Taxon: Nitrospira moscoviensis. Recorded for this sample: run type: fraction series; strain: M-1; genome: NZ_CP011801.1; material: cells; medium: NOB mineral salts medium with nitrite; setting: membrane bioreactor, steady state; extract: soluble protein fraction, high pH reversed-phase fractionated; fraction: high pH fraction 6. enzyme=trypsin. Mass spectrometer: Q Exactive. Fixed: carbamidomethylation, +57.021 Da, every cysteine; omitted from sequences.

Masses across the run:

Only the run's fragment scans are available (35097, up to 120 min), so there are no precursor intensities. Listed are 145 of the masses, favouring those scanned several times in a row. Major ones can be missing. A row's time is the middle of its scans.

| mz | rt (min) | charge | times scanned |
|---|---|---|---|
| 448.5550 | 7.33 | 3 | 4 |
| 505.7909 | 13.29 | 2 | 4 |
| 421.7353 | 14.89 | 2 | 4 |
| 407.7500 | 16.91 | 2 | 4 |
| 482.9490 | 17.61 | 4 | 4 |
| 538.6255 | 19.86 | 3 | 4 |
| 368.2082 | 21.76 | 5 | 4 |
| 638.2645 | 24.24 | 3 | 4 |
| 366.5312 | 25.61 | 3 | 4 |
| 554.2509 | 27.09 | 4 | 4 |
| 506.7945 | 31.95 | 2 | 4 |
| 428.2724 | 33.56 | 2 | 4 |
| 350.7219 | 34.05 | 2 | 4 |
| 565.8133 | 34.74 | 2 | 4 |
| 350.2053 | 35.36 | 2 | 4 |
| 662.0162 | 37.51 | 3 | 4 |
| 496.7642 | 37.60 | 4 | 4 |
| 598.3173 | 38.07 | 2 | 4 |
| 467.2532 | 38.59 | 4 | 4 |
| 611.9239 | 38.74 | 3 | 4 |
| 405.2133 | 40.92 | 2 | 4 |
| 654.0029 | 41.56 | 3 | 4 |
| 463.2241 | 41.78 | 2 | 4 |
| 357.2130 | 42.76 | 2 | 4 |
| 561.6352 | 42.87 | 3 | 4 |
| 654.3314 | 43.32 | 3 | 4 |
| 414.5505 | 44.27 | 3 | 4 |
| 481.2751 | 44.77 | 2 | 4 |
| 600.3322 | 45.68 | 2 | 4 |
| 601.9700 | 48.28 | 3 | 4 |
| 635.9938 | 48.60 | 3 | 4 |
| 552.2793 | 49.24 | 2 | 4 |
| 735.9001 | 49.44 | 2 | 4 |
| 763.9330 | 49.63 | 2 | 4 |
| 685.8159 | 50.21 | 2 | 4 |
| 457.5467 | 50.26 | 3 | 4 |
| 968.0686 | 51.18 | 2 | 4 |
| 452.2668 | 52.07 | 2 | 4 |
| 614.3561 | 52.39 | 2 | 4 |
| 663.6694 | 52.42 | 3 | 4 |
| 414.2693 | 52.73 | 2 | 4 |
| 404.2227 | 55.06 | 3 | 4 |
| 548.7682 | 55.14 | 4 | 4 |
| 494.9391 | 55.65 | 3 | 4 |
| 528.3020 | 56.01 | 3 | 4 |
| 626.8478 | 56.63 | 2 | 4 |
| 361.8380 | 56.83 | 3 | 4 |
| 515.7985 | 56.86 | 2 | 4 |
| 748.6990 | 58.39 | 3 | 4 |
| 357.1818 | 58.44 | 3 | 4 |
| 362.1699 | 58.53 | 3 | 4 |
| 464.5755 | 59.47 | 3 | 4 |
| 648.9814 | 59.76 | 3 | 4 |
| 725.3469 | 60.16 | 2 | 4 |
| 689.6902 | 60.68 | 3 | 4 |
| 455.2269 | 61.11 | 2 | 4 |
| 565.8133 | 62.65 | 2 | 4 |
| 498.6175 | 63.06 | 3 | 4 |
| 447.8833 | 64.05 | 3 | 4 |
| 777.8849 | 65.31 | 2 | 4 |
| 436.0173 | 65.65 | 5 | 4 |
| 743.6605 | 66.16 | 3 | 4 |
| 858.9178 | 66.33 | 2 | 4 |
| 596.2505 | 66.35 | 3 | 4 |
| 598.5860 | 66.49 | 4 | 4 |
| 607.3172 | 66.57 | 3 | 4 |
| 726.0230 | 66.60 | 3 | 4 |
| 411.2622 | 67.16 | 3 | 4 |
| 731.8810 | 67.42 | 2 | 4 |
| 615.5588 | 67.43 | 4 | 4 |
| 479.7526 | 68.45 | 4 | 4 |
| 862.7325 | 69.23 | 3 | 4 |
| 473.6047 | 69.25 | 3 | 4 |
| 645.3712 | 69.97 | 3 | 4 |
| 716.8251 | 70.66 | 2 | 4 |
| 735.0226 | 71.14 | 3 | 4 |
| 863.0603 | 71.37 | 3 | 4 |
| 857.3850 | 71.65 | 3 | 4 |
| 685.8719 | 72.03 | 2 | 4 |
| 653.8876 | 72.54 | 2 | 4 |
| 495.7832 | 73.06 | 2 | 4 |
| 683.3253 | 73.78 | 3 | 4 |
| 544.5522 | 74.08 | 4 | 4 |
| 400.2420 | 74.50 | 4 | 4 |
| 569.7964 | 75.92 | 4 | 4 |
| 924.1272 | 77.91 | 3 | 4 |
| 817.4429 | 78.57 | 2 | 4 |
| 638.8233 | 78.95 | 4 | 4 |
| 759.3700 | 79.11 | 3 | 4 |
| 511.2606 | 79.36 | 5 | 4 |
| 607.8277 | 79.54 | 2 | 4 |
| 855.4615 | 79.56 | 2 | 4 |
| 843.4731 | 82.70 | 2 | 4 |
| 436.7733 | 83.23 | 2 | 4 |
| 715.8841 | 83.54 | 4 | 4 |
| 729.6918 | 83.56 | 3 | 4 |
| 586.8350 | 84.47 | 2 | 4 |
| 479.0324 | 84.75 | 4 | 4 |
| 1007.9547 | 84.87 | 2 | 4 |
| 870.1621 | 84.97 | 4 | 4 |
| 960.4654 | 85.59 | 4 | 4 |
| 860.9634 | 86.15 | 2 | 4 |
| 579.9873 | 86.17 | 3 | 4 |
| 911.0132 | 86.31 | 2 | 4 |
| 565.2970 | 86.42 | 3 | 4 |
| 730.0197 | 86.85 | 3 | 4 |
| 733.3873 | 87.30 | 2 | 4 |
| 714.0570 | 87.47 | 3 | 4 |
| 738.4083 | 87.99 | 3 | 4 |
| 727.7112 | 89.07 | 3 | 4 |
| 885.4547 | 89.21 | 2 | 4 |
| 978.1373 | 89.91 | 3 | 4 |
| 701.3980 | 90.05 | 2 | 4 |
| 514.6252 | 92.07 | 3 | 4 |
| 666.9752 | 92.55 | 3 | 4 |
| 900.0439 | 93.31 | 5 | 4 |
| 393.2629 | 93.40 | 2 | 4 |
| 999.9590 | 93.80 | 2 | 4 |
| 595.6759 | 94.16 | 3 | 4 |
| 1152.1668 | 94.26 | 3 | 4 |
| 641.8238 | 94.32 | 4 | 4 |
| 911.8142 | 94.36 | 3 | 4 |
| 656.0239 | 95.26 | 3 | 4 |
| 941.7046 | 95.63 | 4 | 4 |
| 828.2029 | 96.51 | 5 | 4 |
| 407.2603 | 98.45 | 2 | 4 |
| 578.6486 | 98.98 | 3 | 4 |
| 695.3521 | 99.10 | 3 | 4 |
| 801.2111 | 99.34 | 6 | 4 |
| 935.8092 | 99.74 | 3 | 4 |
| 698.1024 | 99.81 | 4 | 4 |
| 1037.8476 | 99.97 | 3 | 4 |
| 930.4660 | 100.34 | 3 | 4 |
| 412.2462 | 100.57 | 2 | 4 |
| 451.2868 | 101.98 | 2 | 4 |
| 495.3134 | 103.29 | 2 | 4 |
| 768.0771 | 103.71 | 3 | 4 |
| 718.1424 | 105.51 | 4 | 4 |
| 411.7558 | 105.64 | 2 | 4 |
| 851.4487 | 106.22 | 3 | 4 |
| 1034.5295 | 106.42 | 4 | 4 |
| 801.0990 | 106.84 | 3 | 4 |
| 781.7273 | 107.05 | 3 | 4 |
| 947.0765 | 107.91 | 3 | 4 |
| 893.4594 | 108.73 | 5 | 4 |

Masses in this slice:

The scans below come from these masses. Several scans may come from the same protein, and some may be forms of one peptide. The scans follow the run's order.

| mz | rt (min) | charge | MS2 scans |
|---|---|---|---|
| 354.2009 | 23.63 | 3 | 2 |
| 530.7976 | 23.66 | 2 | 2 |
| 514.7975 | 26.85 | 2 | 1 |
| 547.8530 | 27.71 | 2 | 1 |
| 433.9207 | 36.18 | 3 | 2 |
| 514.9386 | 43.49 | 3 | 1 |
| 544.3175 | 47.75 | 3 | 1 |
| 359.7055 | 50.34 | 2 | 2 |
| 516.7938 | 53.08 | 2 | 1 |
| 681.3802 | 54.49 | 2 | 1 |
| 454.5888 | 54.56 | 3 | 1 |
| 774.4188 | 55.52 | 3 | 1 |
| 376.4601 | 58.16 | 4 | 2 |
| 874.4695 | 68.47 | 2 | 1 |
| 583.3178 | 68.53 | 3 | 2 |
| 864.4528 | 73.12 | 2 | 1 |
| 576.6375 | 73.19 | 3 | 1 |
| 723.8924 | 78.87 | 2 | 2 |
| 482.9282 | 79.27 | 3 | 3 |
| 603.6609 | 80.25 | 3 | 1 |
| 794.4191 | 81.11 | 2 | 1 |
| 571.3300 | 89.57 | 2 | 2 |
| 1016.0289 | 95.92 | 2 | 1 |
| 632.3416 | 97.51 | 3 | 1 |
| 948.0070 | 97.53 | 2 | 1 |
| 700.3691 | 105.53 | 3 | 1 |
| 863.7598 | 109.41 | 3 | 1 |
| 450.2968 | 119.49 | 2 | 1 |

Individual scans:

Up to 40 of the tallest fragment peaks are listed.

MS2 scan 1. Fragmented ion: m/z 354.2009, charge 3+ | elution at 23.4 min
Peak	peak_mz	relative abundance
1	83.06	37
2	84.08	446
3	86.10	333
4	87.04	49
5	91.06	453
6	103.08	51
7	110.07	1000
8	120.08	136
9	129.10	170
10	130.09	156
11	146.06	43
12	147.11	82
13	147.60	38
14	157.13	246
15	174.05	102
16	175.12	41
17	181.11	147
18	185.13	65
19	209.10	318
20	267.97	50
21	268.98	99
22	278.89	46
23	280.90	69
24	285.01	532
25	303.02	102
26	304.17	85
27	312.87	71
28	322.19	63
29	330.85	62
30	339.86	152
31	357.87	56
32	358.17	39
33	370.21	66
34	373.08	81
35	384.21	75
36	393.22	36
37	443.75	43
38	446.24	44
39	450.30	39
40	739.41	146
Sequences that fit:
1. DPLRAVSFR - more likely than not
From: Uncharacterized protein (NITMOv2_2508, A0A0K2GDA0), if the peptide is right
Ion assignments: 86.10 (imm L/I), 739.41 (b7), 120.08 (imm F), 304.17 (y2-H2O), 370.21 (b7²⁺), 322.19 (y2), 443.75 (b8²⁺), 175.12 (y1)

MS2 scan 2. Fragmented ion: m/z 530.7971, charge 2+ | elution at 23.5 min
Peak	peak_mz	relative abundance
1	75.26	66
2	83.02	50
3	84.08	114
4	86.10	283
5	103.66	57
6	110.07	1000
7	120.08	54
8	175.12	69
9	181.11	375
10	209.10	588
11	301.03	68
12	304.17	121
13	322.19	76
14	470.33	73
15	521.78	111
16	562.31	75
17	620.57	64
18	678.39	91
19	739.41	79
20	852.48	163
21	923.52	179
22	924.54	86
Sequences that fit:
1. DPLRAVSFR - highly likely
From: Uncharacterized protein (NITMOv2_2508, A0A0K2GDA0)
Ion assignments: 86.10 (imm L/I), 304.17 (y2-H2O), 521.78 (precursor-H2O²⁺), 739.41 (b7), 322.19 (y2), 175.12 (y1), 120.08 (imm F)

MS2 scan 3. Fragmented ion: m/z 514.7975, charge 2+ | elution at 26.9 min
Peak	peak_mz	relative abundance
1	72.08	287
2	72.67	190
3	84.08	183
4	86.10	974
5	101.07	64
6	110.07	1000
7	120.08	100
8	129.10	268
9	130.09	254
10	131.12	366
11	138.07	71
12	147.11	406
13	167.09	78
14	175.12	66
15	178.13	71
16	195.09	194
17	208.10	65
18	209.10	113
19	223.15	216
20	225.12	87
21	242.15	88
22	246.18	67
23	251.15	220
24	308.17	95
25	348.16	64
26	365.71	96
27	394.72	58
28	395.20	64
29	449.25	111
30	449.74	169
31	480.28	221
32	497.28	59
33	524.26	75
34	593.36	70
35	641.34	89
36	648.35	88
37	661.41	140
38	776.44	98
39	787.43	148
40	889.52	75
Sequences that fit:
1. LQGHISFVK - almost certain
From: Orotidine 5'-phosphate decarboxylase (pyrF, A0A0K2GJ42)
Ion assignments: 110.07 (imm H), 86.10 (imm L/I), 147.11 (y1), 72.08 (imm V), 129.10 (y1-H2O), 130.09 (y1-NH3), 480.28 (y4), 251.15 (internal HI), 223.15 (internal HI-CO), 195.09 (internal GH), 84.08 (imm K-NH3), 449.74 (y8-NH3²⁺), 787.43 (y7), 449.25 (y8-H2O²⁺), 120.08 (imm F), 365.71 (y6²⁺), 308.17 (internal GHI), 242.15 (b2), 225.12 (b2-NH3), 167.09 (internal GH-CO), 593.36 (y5), 246.18 (y2), 395.20 (internal GHIS), 101.07 (imm Q)

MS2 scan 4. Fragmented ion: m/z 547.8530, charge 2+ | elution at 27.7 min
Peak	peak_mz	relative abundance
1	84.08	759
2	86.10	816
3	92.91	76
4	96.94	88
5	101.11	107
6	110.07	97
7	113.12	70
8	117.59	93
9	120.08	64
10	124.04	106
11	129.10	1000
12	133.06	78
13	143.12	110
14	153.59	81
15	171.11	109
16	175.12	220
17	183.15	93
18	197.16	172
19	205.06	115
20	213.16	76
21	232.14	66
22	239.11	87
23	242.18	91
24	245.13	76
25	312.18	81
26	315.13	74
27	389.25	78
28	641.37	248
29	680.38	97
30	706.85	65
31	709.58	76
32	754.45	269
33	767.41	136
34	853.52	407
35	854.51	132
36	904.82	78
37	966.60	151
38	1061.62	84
Sequences that fit:
1. KIVILQPGAR - almost certain
From: lipopolysaccharide heptosyltransferase II (NITMOv2_3518, A0A0K2GG35)
Ion assignments: 86.10 (imm L/I), 84.08 (imm K-NH3), 853.52 (y8), 754.45 (y7), 641.37 (y6), 175.12 (y1), 966.60 (y9), 101.11 (a1), 242.18 (b2)

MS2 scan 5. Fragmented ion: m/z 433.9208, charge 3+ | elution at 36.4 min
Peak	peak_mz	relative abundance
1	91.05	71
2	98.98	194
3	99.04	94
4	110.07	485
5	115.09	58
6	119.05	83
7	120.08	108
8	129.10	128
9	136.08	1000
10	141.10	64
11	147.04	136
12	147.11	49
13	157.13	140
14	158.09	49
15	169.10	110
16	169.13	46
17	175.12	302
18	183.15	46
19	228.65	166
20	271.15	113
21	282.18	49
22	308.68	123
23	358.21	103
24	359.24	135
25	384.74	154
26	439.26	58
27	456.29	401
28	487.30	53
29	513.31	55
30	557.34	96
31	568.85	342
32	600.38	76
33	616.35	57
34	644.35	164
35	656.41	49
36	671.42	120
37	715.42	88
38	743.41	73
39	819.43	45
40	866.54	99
Sequences that fit:
1. YGGRPLVTPALR - almost certain
From: Putative Uroporphyrinogen III synthase HemD (NITMOv2_4528, A0A0K2GJX4)
Ion assignments: 136.08 (imm Y), 456.29 (y4), 568.85 (y11²⁺), 175.12 (y1), 228.65 (y4²⁺), 644.35 (b6), 359.24 (y3), 271.15 (internal GGR), 169.10 (internal PA), 866.54 (y8), 557.34 (y5), 743.41 (b7), 141.10 (internal PA-CO), 439.26 (y4-NH3), 616.35 (a6), 158.09 (y1-NH3), 656.41 (y6), 282.18 (internal PAL)

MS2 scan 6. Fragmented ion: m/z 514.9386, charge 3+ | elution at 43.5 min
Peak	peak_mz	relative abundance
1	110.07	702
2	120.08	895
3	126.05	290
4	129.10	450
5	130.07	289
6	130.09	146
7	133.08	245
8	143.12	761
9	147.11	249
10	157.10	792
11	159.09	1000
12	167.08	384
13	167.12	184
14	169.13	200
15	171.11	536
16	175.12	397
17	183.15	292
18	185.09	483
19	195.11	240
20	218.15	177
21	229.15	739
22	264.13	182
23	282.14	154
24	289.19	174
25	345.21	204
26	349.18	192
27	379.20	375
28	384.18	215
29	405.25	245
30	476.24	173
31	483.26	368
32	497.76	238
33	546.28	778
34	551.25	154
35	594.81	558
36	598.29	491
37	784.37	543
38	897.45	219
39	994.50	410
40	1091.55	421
Sequences that fit:
1. VAPSPPPLWDGHAAK - almost certain
From: UDP-N-acetylglucosamine 2-epimerase-like protein (NITMOv2_3399, A0A0K2GFR0)
Ion assignments: 159.09 (imm W), 157.10 (internal PS-CO), 546.28 (y10²⁺), 143.12 (a2), 110.07 (imm H), 594.81 (y11²⁺), 784.37 (y7), 171.11 (b2), 598.29 (y6), 185.09 (internal PS), 129.10 (y1-H2O), 1091.55 (y10), 167.08 (internal PS-H2O), 379.20 (internal PSPP), 483.26 (y5), 147.11 (y1), 405.25 (internal PPPL), 195.11 (internal PP), 497.76 (y9²⁺), 897.45 (y8), 384.18 (y7-NH3²⁺), 167.12 (internal PP-CO), 264.13 (internal PSP-H2O), 218.15 (y2), 289.19 (y3), 282.14 (internal PSP), 130.09 (y1-NH3)

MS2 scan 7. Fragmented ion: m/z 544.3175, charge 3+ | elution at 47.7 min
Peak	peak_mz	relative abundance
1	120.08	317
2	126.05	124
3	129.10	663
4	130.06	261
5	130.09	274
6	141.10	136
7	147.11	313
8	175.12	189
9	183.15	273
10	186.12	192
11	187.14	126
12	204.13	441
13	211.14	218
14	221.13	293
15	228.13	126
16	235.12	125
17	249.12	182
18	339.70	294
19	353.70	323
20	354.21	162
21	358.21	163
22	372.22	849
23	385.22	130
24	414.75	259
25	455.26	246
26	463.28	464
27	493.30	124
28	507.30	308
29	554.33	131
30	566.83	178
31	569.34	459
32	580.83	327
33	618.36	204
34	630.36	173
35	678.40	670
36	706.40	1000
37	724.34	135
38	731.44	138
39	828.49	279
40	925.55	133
Sequences that fit:
1. LRDIAHPPLFVPAGK - almost certain
From: HlyC/CorC family transporter (NITMOv2_2300, A0A0K2GCM9)
Ion assignments: 706.40 (b6), 372.22 (y4), 678.40 (a6), 129.10 (y1-H2O), 463.28 (y9²⁺), 569.34 (b5), 204.13 (y2), 580.83 (b10²⁺), 353.70 (b6²⁺), 120.08 (imm F), 147.11 (y1), 507.30 (b9²⁺), 828.49 (y8), 130.09 (y1-NH3), 183.15 (internal PL-CO), 414.75 (y8²⁺), 455.26 (internal PPLF), 211.14 (internal PL), 618.36 (y6), 186.12 (y2-H2O), 630.36 (b11²⁺), 358.21 (internal PLF), 731.44 (y7), 925.55 (y9), 554.33 (internal PPLFV), 385.22 (b3), 235.12 (internal HP)

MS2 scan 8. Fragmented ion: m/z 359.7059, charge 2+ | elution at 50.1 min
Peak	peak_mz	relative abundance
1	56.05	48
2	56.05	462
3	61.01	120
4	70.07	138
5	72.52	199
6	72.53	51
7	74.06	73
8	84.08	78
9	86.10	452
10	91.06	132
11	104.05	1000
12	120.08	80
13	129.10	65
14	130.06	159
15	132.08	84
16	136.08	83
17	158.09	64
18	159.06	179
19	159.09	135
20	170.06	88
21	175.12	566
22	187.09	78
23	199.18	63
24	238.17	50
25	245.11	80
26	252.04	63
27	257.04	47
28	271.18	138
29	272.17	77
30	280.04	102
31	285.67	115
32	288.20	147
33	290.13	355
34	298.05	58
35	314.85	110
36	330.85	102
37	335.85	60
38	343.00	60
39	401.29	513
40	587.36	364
Sequences that fit:
1. KATEAAK - less likely
From: Lipoprotein (NITMOv2_3711, A0A0K2GGL1), if the peptide is right
Ion assignments: 271.18 (y3-H2O), 84.08 (imm K-NH3), 74.06 (imm T), 129.10 (y1-H2O)

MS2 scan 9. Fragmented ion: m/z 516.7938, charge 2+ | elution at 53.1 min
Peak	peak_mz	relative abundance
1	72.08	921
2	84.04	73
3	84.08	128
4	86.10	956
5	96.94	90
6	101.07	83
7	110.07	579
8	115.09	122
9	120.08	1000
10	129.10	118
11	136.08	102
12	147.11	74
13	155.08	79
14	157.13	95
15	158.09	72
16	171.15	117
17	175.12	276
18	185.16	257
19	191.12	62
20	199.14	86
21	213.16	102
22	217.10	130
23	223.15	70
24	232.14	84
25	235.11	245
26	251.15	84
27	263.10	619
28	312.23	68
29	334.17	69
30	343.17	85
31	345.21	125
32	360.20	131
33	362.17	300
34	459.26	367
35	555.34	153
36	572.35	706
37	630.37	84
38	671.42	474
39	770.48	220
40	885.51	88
Sequences that fit:
1. FDVVLVQGR - almost certain
From: UPF0102 protein NITMOv2_3562 (NITMOv2_3562, A0A0K2GGJ5)
Ion assignments: 120.08 (imm F), 86.10 (imm L/I), 72.08 (imm V), 572.35 (y5), 263.10 (b2), 671.42 (y6), 459.26 (y4), 362.17 (b3), 175.12 (y1), 185.16 (internal VL-CO), 235.11 (a2), 770.48 (y7), 360.20 (y3), 171.15 (internal VV-CO), 213.16 (internal VL), 885.51 (y8), 199.14 (internal VV), 343.17 (y3-NH3), 232.14 (y2), 101.07 (imm Q), 84.04 (imm Q-NH3), 158.09 (y1-NH3), 334.17 (a3), 312.23 (internal VVL)

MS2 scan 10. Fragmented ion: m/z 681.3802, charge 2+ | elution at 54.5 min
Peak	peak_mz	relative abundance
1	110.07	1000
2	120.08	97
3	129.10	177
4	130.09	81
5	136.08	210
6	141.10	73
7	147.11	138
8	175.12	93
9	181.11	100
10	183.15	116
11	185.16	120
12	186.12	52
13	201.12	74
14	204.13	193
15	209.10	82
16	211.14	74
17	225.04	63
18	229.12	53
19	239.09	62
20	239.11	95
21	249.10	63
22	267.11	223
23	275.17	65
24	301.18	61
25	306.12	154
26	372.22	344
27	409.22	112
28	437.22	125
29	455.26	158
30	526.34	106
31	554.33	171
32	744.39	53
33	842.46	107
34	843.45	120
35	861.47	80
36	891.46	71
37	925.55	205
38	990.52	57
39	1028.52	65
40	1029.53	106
Compared with scan 7, this peptide measures about 269.18 Da lighter. Recurring here: that scan's y1, y2, y4 and y9. Moved by the same mass: that scan's b6 to 437.22 (b4 here).
Sequences that fit:
1. DIAHPPLFVPAGK - almost certain
From: HlyC/CorC family transporter (NITMOv2_2300, A0A0K2GCM9)
Ion assignments: 110.07 (imm H), 372.22 (y4), 925.55 (y9), 204.13 (y2), 129.10 (y1-H2O), 554.33 (internal PPLFV), 455.26 (internal PPLF), 147.11 (y1), 437.22 (b4), 183.15 (internal PL-CO), 409.22 (a4), 181.11 (internal AH-CO), 120.08 (imm F), 209.10 (internal AH), 130.09 (y1-NH3), 211.14 (internal PL), 201.12 (a2), 275.17 (y3), 229.12 (b2), 186.12 (y2-H2O)

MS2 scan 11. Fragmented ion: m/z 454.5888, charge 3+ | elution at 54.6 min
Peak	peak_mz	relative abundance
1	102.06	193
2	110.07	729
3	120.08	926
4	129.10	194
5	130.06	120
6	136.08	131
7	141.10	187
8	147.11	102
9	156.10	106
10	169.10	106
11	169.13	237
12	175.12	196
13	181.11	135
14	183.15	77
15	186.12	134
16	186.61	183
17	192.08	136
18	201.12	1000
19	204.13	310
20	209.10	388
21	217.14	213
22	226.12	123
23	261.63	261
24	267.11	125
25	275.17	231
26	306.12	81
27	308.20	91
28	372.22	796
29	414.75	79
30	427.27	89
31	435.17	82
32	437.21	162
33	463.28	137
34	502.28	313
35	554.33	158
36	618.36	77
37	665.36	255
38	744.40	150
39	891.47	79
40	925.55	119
The same neutral mass as scan 10, at another charge and at about the same time. Recurring here: scan 10's b4, y1, y2, y3, y4 and y9.
Sequences that fit:
1. DIAHPPLFVPAGK - almost certain
From: HlyC/CorC family transporter (NITMOv2_2300, A0A0K2GCM9)
Ion assignments: 201.12 (a2), 120.08 (imm F), 372.22 (y4), 110.07 (imm H), 209.10 (internal AH), 204.13 (y2), 275.17 (y3), 129.10 (y1-H2O), 141.10 (internal PA-CO), 186.61 (y4²⁺), 437.21 (b4), 554.33 (internal PPLFV), 744.40 (b7), 463.28 (y9²⁺), 181.11 (internal AH-CO), 186.12 (y2-H2O), 226.12 (internal PAG), 925.55 (y9), 169.10 (internal PA), 147.11 (y1), 308.20 (internal PPL), 414.75 (y8²⁺), 891.47 (b8), 618.36 (y6)

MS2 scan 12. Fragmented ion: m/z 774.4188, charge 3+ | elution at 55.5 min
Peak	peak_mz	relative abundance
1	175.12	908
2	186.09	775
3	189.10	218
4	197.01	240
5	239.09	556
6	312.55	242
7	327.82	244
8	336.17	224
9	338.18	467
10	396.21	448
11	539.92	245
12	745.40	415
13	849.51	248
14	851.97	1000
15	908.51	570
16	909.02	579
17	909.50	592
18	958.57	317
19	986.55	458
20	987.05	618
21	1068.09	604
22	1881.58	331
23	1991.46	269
Sequences that fit:
1. GQYGVLTLHRPSNVDQPAVLR isolated at M+1 - highly likely
From: UDP-N-acetylglucosamine 2-epimerase-like protein (NITMOv2_3399, A0A0K2GFR0)
Ion assignments: 851.97 (y15²⁺), 175.12 (y1), 186.09 (b2), 987.05 (y18²⁺ iso1), 1068.09 (y19²⁺), 908.51 (y16²⁺), 986.55 (y18²⁺)

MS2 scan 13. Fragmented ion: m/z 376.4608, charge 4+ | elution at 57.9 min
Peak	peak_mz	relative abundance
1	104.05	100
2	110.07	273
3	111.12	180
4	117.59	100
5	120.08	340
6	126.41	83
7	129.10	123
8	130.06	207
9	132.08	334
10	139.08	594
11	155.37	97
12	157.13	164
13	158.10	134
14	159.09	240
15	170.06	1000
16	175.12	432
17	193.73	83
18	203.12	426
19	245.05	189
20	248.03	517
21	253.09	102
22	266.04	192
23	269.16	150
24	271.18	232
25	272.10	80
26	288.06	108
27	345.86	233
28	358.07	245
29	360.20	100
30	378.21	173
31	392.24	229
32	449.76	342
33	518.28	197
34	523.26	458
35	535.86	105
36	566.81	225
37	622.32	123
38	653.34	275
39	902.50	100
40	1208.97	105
Sequences that fit:
1. WALPHDLEPLRR - almost certain
From: Putative Uroporphyrinogen III synthase HemD (NITMOv2_4528, A0A0K2GJX4)
Ion assignments: 175.12 (y1), 449.76 (y7²⁺), 110.07 (imm H), 159.09 (imm W), 345.86 (y8³⁺), 271.18 (y4²⁺), 392.24 (y6²⁺), 566.81 (y9²⁺), 518.28 (y8²⁺), 378.21 (y9³⁺)

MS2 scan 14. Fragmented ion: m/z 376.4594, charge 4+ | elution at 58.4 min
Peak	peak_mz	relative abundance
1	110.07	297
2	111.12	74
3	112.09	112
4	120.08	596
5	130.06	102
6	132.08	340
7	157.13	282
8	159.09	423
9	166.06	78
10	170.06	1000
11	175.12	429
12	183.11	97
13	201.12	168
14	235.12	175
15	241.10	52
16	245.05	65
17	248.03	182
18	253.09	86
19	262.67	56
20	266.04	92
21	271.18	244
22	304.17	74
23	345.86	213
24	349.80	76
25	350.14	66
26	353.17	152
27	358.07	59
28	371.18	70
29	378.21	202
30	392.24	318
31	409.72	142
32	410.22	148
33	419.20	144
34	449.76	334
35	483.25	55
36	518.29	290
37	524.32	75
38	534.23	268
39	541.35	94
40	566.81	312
The same precursor as scan 13 and at about the same time. Recurring here: that scan's y1, y4²⁺, y6²⁺, y7²⁺, y8²⁺, y8³⁺, y9²⁺ and y9³⁺.
Sequences that fit:
1. WALPHDLEPLRR - almost certain
From: Putative Uroporphyrinogen III synthase HemD (NITMOv2_4528, A0A0K2GJX4)
Ion assignments: 175.12 (y1), 159.09 (imm W), 449.76 (y7²⁺), 392.24 (y6²⁺), 566.81 (y9²⁺), 110.07 (imm H), 518.29 (y8²⁺), 271.18 (y4²⁺), 345.86 (y8³⁺), 378.21 (y9³⁺), 235.12 (internal PH), 112.09 (imm R-NH3), 541.35 (y4), 253.09 (internal HD), 524.32 (y4-NH3), 350.14 (internal PHD), 262.67 (y4-NH3²⁺)

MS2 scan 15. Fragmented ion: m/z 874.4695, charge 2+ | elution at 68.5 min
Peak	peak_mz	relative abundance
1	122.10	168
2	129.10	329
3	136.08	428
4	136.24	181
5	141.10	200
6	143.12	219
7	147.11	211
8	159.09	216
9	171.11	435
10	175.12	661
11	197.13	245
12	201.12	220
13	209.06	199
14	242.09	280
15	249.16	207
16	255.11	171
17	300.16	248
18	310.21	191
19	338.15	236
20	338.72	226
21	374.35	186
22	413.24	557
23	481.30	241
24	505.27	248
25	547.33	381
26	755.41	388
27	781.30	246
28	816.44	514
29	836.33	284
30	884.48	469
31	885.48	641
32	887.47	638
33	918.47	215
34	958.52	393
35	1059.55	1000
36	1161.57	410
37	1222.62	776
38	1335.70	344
Sequences that fit:
1. IGLELYTAAGPDMIKR - almost certain
From: Orotidine 5'-phosphate decarboxylase (pyrF, A0A0K2GJ42)
Ion assignments: 1059.55 (y10), 1222.62 (y11), 175.12 (y1), 887.47 (y8), 413.24 (b4), 816.44 (y7), 171.11 (b2), 136.08 (imm Y), 958.52 (y9), 547.33 (y4), 1335.70 (y12), 300.16 (internal GLE), 143.12 (a2)

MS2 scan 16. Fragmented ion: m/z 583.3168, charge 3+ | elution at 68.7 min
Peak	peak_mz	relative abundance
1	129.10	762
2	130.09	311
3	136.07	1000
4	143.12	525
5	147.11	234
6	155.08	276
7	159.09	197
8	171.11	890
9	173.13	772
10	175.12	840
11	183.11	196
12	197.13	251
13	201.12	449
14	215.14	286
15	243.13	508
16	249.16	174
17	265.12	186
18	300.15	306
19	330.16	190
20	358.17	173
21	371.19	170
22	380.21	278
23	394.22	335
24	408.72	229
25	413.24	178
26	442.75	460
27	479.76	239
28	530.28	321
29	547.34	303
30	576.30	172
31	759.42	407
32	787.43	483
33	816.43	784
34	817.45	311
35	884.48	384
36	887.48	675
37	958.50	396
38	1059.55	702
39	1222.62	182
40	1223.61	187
The same neutral mass as scan 15, at another charge and at about the same time. Shared peaks include scan 15's b4, y1, y4, y7, y8, y9, y10 and y11.
Sequences that fit:
1. IGLELYTAAGPDMIKR - almost certain
From: Orotidine 5'-phosphate decarboxylase (pyrF, A0A0K2GJ42)
Ion assignments: 136.07 (imm Y), 171.11 (b2), 175.12 (y1), 816.43 (y7), 1059.55 (y10), 887.48 (y8), 143.12 (a2), 243.13 (internal LE), 759.42 (y6), 958.50 (y9), 530.28 (y10²⁺), 300.15 (internal GLE), 547.34 (y4), 215.14 (internal LE-CO), 380.21 (y6²⁺), 155.08 (internal GP), 479.76 (y9²⁺), 408.72 (y7²⁺), 265.12 (internal YT), 1222.62 (y11), 413.24 (b4)

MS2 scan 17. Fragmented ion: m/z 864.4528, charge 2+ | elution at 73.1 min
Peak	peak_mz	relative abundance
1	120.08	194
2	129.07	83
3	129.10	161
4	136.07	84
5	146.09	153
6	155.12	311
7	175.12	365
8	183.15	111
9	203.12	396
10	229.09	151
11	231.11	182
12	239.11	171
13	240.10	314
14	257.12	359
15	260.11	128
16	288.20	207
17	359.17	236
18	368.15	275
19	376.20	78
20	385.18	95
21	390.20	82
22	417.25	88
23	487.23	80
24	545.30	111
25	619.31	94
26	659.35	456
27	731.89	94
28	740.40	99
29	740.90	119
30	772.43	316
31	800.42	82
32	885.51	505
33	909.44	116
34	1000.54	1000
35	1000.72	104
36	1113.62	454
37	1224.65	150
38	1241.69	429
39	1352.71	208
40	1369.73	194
Sequences that fit:
1. VMQQQIDLLNQELR - almost certain
From: Lipoprotein (NITMOv2_3711, A0A0K2GGL1)
Ion assignments: 1000.54 (y8), 885.51 (y7), 659.35 (y5), 1113.62 (y9), 1241.69 (y10), 203.12 (a2), 175.12 (y1), 257.12 (internal QQ), 772.43 (y6), 359.17 (b3), 1352.71 (y11-NH3), 288.20 (y2), 1369.73 (y11), 231.11 (b2), 1224.65 (y10-NH3), 260.11 (internal MQ), 740.90 (y12-NH3²⁺), 545.30 (y4), 740.40 (y12-H2O²⁺), 385.18 (internal QQQ), 417.25 (y3), 487.23 (b4)

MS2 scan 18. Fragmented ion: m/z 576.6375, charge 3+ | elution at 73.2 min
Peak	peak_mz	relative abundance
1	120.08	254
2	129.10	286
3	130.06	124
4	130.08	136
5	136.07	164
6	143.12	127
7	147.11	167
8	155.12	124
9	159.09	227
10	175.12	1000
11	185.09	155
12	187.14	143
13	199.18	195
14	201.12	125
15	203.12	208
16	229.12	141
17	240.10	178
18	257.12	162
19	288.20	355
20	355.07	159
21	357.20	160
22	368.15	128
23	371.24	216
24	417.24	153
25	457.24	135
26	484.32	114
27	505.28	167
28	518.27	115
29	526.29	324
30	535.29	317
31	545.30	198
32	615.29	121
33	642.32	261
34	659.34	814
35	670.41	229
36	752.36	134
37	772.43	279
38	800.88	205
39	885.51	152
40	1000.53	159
The same neutral mass as scan 17, at another charge and at about the same time. Recurring here: scan 17's y1, y2, y3, y4, y5, y6, y7 and y8.
Sequences that fit:
1. VMQQQIDLLNQELR - almost certain
From: Lipoprotein (NITMOv2_3711, A0A0K2GGL1)
Ion assignments: 175.12 (y1), 659.34 (y5), 288.20 (y2), 772.43 (y6), 642.32 (y5-NH3), 203.12 (a2), 545.30 (y4), 257.12 (internal QQ), 1000.53 (y8), 417.24 (y3), 885.51 (y7), 229.12 (internal ID), 201.12 (internal ID-CO), 615.29 (b5)

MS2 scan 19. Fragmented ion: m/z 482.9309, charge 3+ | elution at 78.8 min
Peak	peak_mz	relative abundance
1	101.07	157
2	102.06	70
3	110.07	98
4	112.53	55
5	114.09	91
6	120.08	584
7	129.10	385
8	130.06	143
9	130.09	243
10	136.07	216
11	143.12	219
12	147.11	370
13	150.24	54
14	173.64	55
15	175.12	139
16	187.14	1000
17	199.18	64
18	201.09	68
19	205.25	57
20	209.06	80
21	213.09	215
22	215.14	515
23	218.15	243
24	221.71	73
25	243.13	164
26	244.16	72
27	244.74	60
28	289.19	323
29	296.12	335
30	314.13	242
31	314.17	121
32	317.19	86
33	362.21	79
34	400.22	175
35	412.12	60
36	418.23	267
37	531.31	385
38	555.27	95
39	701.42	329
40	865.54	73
Sequences that fit:
1. TLFPDTAGLIEAAK - almost certain
From: Thiazole synthase (thiG, A0A0K2GH65)
Ion assignments: 187.14 (a2), 120.08 (imm F), 215.14 (b2), 129.10 (y1-H2O), 531.31 (y5), 147.11 (y1), 296.12 (internal PDT-H2O), 701.42 (y7), 289.19 (y3), 418.23 (y4), 130.09 (y1-NH3), 218.15 (y2), 314.13 (internal PDT), 213.09 (internal PD), 400.22 (y4-H2O), 243.13 (internal IE), 314.17 (internal IEA), 362.21 (b3), 102.06 (imm E), 201.09 (internal EA)

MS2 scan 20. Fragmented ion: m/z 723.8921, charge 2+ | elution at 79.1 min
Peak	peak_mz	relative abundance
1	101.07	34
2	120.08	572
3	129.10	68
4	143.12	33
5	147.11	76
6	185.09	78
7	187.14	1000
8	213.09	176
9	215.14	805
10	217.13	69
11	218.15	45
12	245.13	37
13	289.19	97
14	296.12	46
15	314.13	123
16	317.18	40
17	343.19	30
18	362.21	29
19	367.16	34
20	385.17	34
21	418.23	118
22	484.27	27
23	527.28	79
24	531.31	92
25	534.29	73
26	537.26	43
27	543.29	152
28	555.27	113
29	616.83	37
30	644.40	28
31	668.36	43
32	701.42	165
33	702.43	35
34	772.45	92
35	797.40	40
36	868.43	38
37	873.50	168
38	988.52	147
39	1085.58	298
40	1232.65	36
The same neutral mass as scan 19, at another charge and at about the same time. The peaks in common include that scan's b2, b3, y1, y2, y3, y4, y5 and y7.
Sequences that fit:
1. TLFPDTAGLIEAAK - almost certain
From: Thiazole synthase (thiG, A0A0K2GH65)
Ion assignments: 187.14 (a2), 215.14 (b2), 120.08 (imm F), 1085.58 (y11), 213.09 (internal PD), 873.50 (y9), 701.42 (y7), 543.29 (y11²⁺), 988.52 (y10), 314.13 (internal PDT), 418.23 (y4), 555.27 (internal PDTAGL), 289.19 (y3), 772.45 (y8), 531.31 (y5), 185.09 (internal PD-CO), 147.11 (y1), 534.29 (y11-H2O²⁺), 217.13 (internal FP-CO), 129.10 (y1-H2O), 296.12 (internal PDT-H2O), 218.15 (y2), 616.83 (y12²⁺), 245.13 (internal FP), 1232.65 (y12), 385.17 (internal PDTA), 343.19 (internal TAGL), 362.21 (b3), 644.40 (y6)

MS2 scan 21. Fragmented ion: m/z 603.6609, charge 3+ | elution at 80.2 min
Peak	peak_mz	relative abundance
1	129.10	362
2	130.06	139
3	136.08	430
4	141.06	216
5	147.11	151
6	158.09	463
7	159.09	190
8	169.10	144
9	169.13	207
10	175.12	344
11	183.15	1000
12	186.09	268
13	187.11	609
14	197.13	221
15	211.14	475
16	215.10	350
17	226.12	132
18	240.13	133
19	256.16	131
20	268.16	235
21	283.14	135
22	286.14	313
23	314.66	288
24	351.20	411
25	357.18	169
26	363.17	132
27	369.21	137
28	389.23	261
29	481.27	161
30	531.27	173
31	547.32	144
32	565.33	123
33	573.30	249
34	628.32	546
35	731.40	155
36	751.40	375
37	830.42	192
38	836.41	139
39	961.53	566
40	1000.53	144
Sequences that fit:
1. DVAALQPLGITTPGAMPR isolated at M+1 - highly likely
From: lipopolysaccharide heptosyltransferase II (NITMOv2_3518, A0A0K2GG35)
Ion assignments: 187.11 (a2), 961.53 (b10-NH3), 628.32 (y6), 158.09 (y1-NH3), 215.10 (b2), 175.12 (y1), 286.14 (b3), 314.66 (y6²⁺), 268.16 (internal PLG), 830.42 (y8), 531.27 (y5), 357.18 (b4), 1000.53 (y10), 226.12 (internal PGA), 256.16 (internal AAL)

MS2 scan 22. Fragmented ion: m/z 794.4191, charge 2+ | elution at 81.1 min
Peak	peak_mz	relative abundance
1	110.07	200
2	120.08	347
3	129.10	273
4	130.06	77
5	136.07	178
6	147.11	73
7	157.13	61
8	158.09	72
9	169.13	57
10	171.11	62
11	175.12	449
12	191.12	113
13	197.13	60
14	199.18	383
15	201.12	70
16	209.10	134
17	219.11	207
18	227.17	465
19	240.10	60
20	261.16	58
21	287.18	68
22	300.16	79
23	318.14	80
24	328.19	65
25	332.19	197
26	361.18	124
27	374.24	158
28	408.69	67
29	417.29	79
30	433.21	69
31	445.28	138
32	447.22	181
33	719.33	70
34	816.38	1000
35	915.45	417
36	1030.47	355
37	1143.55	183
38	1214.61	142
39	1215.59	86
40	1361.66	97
Sequences that fit:
1. LIFALDVPSAAEADR - almost certain
From: Orotidine 5'-phosphate decarboxylase (pyrF, A0A0K2GJ42)
Ion assignments: 816.38 (y8), 227.17 (b2), 175.12 (y1), 915.45 (y9), 199.18 (a2), 1030.47 (y10), 120.08 (imm F), 219.11 (internal FA), 332.19 (internal IFA), 1143.55 (y11), 447.22 (internal FALD), 374.24 (b3), 1214.61 (y12), 445.28 (b4), 361.18 (y3), 191.12 (internal FA-CO), 1361.66 (y13), 417.29 (a4), 300.16 (internal ALD), 158.09 (y1-NH3), 719.33 (y7), 408.69 (y8²⁺), 328.19 (internal LDV), 197.13 (internal VP), 261.16 (internal IF), 169.13 (internal VP-CO)

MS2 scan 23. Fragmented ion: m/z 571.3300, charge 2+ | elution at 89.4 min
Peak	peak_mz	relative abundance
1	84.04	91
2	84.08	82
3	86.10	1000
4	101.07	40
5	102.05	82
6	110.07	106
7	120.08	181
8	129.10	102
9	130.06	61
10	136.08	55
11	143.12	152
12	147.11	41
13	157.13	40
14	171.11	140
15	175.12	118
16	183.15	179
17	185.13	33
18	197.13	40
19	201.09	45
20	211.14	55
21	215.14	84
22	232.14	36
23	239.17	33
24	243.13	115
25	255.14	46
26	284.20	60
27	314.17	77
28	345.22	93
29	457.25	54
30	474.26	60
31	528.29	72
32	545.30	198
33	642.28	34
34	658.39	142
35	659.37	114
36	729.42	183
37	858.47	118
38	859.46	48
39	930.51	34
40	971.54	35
Sequences that fit:
1. GLLEAIAEIGR - almost certain
From: UDP-N-acetylglucosamine 2-epimerase-like protein (NITMOv2_3399, A0A0K2GFR0)
Ion assignments: 86.10 (imm L/I), 545.30 (y5), 729.42 (y7), 143.12 (a2), 658.39 (y6), 171.11 (b2), 175.12 (y1), 858.47 (y8), 243.13 (internal LE), 345.22 (y3), 84.04 (imm E-H2O), 215.14 (internal LE-CO), 102.05 (imm E), 314.17 (internal LEA), 284.20 (b3), 474.26 (y4), 201.09 (internal EA), 157.13 (internal AI-CO), 232.14 (y2), 185.13 (internal AI)

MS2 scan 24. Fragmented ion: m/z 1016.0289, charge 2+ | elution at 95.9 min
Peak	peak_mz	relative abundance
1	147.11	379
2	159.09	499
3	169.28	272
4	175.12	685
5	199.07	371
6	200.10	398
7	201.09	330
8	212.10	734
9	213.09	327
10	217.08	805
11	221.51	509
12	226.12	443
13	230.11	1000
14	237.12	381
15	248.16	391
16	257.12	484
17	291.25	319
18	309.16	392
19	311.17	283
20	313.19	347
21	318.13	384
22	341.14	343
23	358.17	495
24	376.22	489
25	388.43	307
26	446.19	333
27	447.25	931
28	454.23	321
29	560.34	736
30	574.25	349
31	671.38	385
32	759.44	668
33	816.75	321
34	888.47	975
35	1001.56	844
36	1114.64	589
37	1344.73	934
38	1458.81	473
Sequences that fit:
1. SETQQLTELLEAQLAQTK - almost certain
From: Lipoprotein (NITMOv2_3711, A0A0K2GGL1)
Ion assignments: 230.11 (internal TQ), 888.47 (y8), 1344.73 (y12), 447.25 (y4), 1001.56 (y9), 217.08 (b2), 560.34 (y5), 212.10 (internal TQ-H2O), 759.44 (y7), 1114.64 (y10), 358.17 (internal TQQ), 376.22 (y3), 257.12 (internal QQ), 200.10 (internal AQ), 248.16 (y2), 671.38 (y6-NH3), 318.13 (b3), 147.11 (y1), 199.07 (b2-H2O), 574.25 (b5), 313.19 (internal AQL), 446.19 (b4), 201.09 (internal EA)

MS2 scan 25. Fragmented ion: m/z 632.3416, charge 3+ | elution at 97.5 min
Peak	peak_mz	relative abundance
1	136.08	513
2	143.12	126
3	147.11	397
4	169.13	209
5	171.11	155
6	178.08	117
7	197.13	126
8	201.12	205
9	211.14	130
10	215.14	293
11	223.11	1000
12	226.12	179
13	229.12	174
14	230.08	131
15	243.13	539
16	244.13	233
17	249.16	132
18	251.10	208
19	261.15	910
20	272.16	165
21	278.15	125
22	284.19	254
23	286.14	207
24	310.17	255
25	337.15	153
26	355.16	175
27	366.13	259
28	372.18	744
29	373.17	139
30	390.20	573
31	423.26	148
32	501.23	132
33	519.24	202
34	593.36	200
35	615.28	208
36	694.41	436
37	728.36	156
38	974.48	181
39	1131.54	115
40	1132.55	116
Sequences that fit:
1. IPVYDGTLDNITGILYK - highly likely
From: HlyC/CorC family transporter (NITMOv2_2300, A0A0K2GCM9)
Ion assignments: 136.08 (imm Y), 694.41 (y6), 147.11 (y1), 310.17 (y2), 284.19 (internal GIL), 593.36 (y5), 974.48 (b9), 272.16 (internal GTL), 728.36 (b7-H2O), 423.26 (y3), 211.14 (b2)

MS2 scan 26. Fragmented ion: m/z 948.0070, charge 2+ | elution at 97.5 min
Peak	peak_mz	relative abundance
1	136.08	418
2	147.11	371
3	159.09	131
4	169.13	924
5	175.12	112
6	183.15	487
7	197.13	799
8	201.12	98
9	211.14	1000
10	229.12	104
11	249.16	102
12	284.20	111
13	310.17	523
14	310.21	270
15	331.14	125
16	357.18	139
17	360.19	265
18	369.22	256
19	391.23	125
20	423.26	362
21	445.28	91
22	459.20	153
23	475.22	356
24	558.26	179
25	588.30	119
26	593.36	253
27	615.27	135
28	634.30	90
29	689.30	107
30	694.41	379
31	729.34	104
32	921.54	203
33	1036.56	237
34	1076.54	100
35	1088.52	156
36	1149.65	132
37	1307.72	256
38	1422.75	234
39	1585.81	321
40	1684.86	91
Same neutral mass as scan 25, at another charge and at about the same time. The peaks in common include scan 25's b2, y1, y2, y3, y5 and y6.
Sequences that fit:
1. IPVYDGTLDNITGILYK - almost certain
From: HlyC/CorC family transporter (NITMOv2_2300, A0A0K2GCM9)
Ion assignments: 211.14 (b2), 169.13 (internal PV-CO), 197.13 (internal PV), 310.17 (y2), 183.15 (a2), 136.08 (imm Y), 694.41 (y6), 147.11 (y1), 423.26 (y3), 475.22 (internal PVYD), 1585.81 (y14), 310.21 (b3), 360.19 (internal PVY), 1307.72 (y12), 593.36 (y5), 1036.56 (y9), 1422.75 (y13), 921.54 (y8), 1088.52 (b10), 1149.65 (y10), 588.30 (b5), 284.20 (internal GIL), 229.12 (internal LD), 201.12 (internal LD-CO), 1684.86 (y15)

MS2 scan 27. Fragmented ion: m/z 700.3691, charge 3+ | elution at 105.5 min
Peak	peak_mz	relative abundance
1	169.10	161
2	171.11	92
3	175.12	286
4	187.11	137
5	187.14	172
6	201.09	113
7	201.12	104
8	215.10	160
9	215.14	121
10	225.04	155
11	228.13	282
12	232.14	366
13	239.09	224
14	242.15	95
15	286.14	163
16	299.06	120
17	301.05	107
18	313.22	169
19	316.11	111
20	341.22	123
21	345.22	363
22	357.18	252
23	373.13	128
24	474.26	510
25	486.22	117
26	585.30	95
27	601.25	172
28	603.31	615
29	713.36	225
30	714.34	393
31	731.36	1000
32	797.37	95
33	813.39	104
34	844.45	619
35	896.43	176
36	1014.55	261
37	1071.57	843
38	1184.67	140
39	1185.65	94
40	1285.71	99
Sequences that fit:
1. VDLGDEALTIGGLIQEELGR isolated at M+1 - almost certain
From: HlyC/CorC family transporter (NITMOv2_2300, A0A0K2GCM9)
Ion assignments: 731.36 (y6), 1071.57 (y10), 844.45 (y7), 603.31 (y5), 474.26 (y4), 714.34 (y6-NH3), 232.14 (y2), 345.22 (y3), 175.12 (y1), 228.13 (internal IGG), 1014.55 (y9), 357.18 (y6-H2O²⁺), 713.36 (y6-H2O), 896.43 (b9-H2O), 187.14 (internal LT-CO), 286.14 (internal DLG), 215.10 (b2), 1184.67 (y11), 187.11 (a2), 373.13 (internal GDEA), 341.22 (internal IGGL), 215.14 (internal LT), 201.09 (internal EA), 316.11 (internal DEA), 813.39 (b8), 1285.71 (y12), 242.15 (internal IQ), 585.30 (y5-H2O), 171.11 (internal LG)

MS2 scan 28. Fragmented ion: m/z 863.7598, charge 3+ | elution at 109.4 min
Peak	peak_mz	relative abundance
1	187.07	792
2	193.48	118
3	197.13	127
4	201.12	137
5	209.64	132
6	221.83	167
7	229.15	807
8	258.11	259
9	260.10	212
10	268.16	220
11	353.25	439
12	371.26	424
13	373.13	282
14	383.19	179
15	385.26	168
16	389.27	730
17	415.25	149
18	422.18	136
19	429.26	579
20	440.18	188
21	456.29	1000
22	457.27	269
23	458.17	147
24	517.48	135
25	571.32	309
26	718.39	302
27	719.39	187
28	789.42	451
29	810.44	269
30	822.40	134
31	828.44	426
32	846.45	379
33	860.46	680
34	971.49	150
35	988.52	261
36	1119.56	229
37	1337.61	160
Sequences that fit:
1. DAADPVATVTTIVSEMQAAFDARPI - almost certain
From: Orotidine 5'-phosphate decarboxylase (pyrF, A0A0K2GJ42)
Ion assignments: 456.29 (y4), 229.15 (y2), 187.07 (b2), 860.46 (y8), 789.42 (y7), 571.32 (y5), 718.39 (y6), 373.13 (b4), 988.52 (y9), 258.11 (b3), 1119.56 (y10), 268.16 (internal PVA), 260.10 (internal MQ), 383.19 (internal ADPV), 385.26 (y3), 971.49 (y9-NH3), 415.25 (internal VTTI), 201.12 (internal TV), 822.40 (b9-H2O), 197.13 (internal PV)

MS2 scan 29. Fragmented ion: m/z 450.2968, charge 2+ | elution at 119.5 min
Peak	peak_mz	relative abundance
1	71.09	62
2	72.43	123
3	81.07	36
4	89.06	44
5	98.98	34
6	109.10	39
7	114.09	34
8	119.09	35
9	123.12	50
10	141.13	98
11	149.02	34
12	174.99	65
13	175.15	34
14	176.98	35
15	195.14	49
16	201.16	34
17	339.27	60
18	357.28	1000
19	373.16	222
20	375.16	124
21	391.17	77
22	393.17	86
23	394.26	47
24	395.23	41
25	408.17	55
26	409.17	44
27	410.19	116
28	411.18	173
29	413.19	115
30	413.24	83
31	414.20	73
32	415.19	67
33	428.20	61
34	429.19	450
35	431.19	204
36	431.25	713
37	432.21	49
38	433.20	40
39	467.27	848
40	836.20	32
Sequences that fit:
1. LVSRLRR - about even
From: lipopolysaccharide heptosyltransferase II (NITMOv2_3518, A0A0K2GG35), if the peptide is right
Ion assignments: -

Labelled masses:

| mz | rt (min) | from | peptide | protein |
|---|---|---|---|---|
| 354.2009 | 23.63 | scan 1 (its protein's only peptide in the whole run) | DPLRAVSFR (uncertain) | Uncharacterized protein (A0A0K2GDA0), if the peptide is right (rests on one peptide) |
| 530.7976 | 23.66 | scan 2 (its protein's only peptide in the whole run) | DPLRAVSFR | Uncharacterized protein (A0A0K2GDA0) (rests on one peptide) |
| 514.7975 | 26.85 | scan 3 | LQGHISFVK | pyrF |
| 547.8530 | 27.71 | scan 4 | KIVILQPGAR | lipopolysaccharide heptosyltransferase II (A0A0K2GG35) |
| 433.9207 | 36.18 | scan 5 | YGGRPLVTPALR | Putative Uroporphyrinogen III synthase HemD (A0A0K2GJX4) |
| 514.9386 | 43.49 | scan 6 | VAPSPPPLWDGHAAK | UDP-N-acetylglucosamine 2-epimerase-like protein (A0A0K2GFR0) |
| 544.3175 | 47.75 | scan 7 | LRDIAHPPLFVPAGK | HlyC/CorC family transporter (A0A0K2GCM9) |
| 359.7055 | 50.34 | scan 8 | KATEAAK (only a guess) | Lipoprotein (A0A0K2GGL1), if the peptide is right |
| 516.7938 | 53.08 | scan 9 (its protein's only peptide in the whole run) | FDVVLVQGR | UPF0102 protein NITMOv2_3562 (A0A0K2GGJ5) (rests on one peptide) |
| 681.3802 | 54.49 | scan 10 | DIAHPPLFVPAGK | HlyC/CorC family transporter (A0A0K2GCM9) |
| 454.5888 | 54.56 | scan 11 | DIAHPPLFVPAGK | HlyC/CorC family transporter (A0A0K2GCM9) |
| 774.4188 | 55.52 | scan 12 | GQYGVLTLHRPSNVDQPAVLR isolated at M+1 | UDP-N-acetylglucosamine 2-epimerase-like protein (A0A0K2GFR0) |
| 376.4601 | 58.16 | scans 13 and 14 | WALPHDLEPLRR | Putative Uroporphyrinogen III synthase HemD (A0A0K2GJX4) |
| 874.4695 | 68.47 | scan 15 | IGLELYTAAGPDMIKR | pyrF |
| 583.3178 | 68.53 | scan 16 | IGLELYTAAGPDMIKR | pyrF |
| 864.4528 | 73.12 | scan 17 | VMQQQIDLLNQELR | Lipoprotein (A0A0K2GGL1) |
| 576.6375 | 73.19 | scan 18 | VMQQQIDLLNQELR | Lipoprotein (A0A0K2GGL1) |
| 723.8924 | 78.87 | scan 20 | TLFPDTAGLIEAAK | thiG |
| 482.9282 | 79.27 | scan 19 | TLFPDTAGLIEAAK | thiG |
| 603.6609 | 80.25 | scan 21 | DVAALQPLGITTPGAMPR isolated at M+1 | lipopolysaccharide heptosyltransferase II (A0A0K2GG35) |
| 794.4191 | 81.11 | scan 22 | LIFALDVPSAAEADR | pyrF |
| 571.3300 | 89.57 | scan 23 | GLLEAIAEIGR | UDP-N-acetylglucosamine 2-epimerase-like protein (A0A0K2GFR0) |
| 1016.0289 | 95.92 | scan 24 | SETQQLTELLEAQLAQTK | Lipoprotein (A0A0K2GGL1) |
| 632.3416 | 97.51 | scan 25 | IPVYDGTLDNITGILYK | HlyC/CorC family transporter (A0A0K2GCM9) |
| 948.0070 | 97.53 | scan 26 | IPVYDGTLDNITGILYK | HlyC/CorC family transporter (A0A0K2GCM9) |
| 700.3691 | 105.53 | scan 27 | VDLGDEALTIGGLIQEELGR isolated at M+1 | HlyC/CorC family transporter (A0A0K2GCM9) |
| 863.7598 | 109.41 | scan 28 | DAADPVATVTTIVSEMQAAFDARPI | pyrF |
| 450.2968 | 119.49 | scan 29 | LVSRLRR (only a guess) | lipopolysaccharide heptosyltransferase II (A0A0K2GG35), if the peptide is right |

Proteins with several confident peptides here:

- Scans 3, 15, 16, 22 and 28: 4 peptides of Orotidine 5'-phosphate decarboxylase (pyrF, A0A0K2GJ42). These scans cover residues 10-24, 29-53 and 214-238 of its 238 residues.
- Scans 4 and 21: 2 peptides of lipopolysaccharide heptosyltransferase II (NITMOv2_3518, A0A0K2GG35). These scans cover residues 134-151 and 176-185 of its 345 residues. Scan 29 may belong here too.
- Scans 5, 13 and 14: 2 peptides of Putative Uroporphyrinogen III synthase HemD (NITMOv2_4528, A0A0K2GJX4). These scans cover residues 30-41 and 176-187 of its 279 residues.
- Scans 6, 12 and 23: 3 peptides of UDP-N-acetylglucosamine 2-epimerase-like protein (NITMOv2_3399, A0A0K2GFR0). These scans cover residues 197-228 and 347-361 of its 372 residues.
- Scans 7, 10, 11, 25, 26 and 27: 4 peptides of HlyC/CorC family transporter (NITMOv2_2300, A0A0K2GCM9). These scans cover residues 233-249, 265-279 and 358-377 of its 424 residues.
- Scans 17, 18 and 24: 2 peptides of Lipoprotein (NITMOv2_3711, A0A0K2GGL1). These scans cover residues 68-81 and 92-109 of its 252 residues. Scan 8 may belong here too.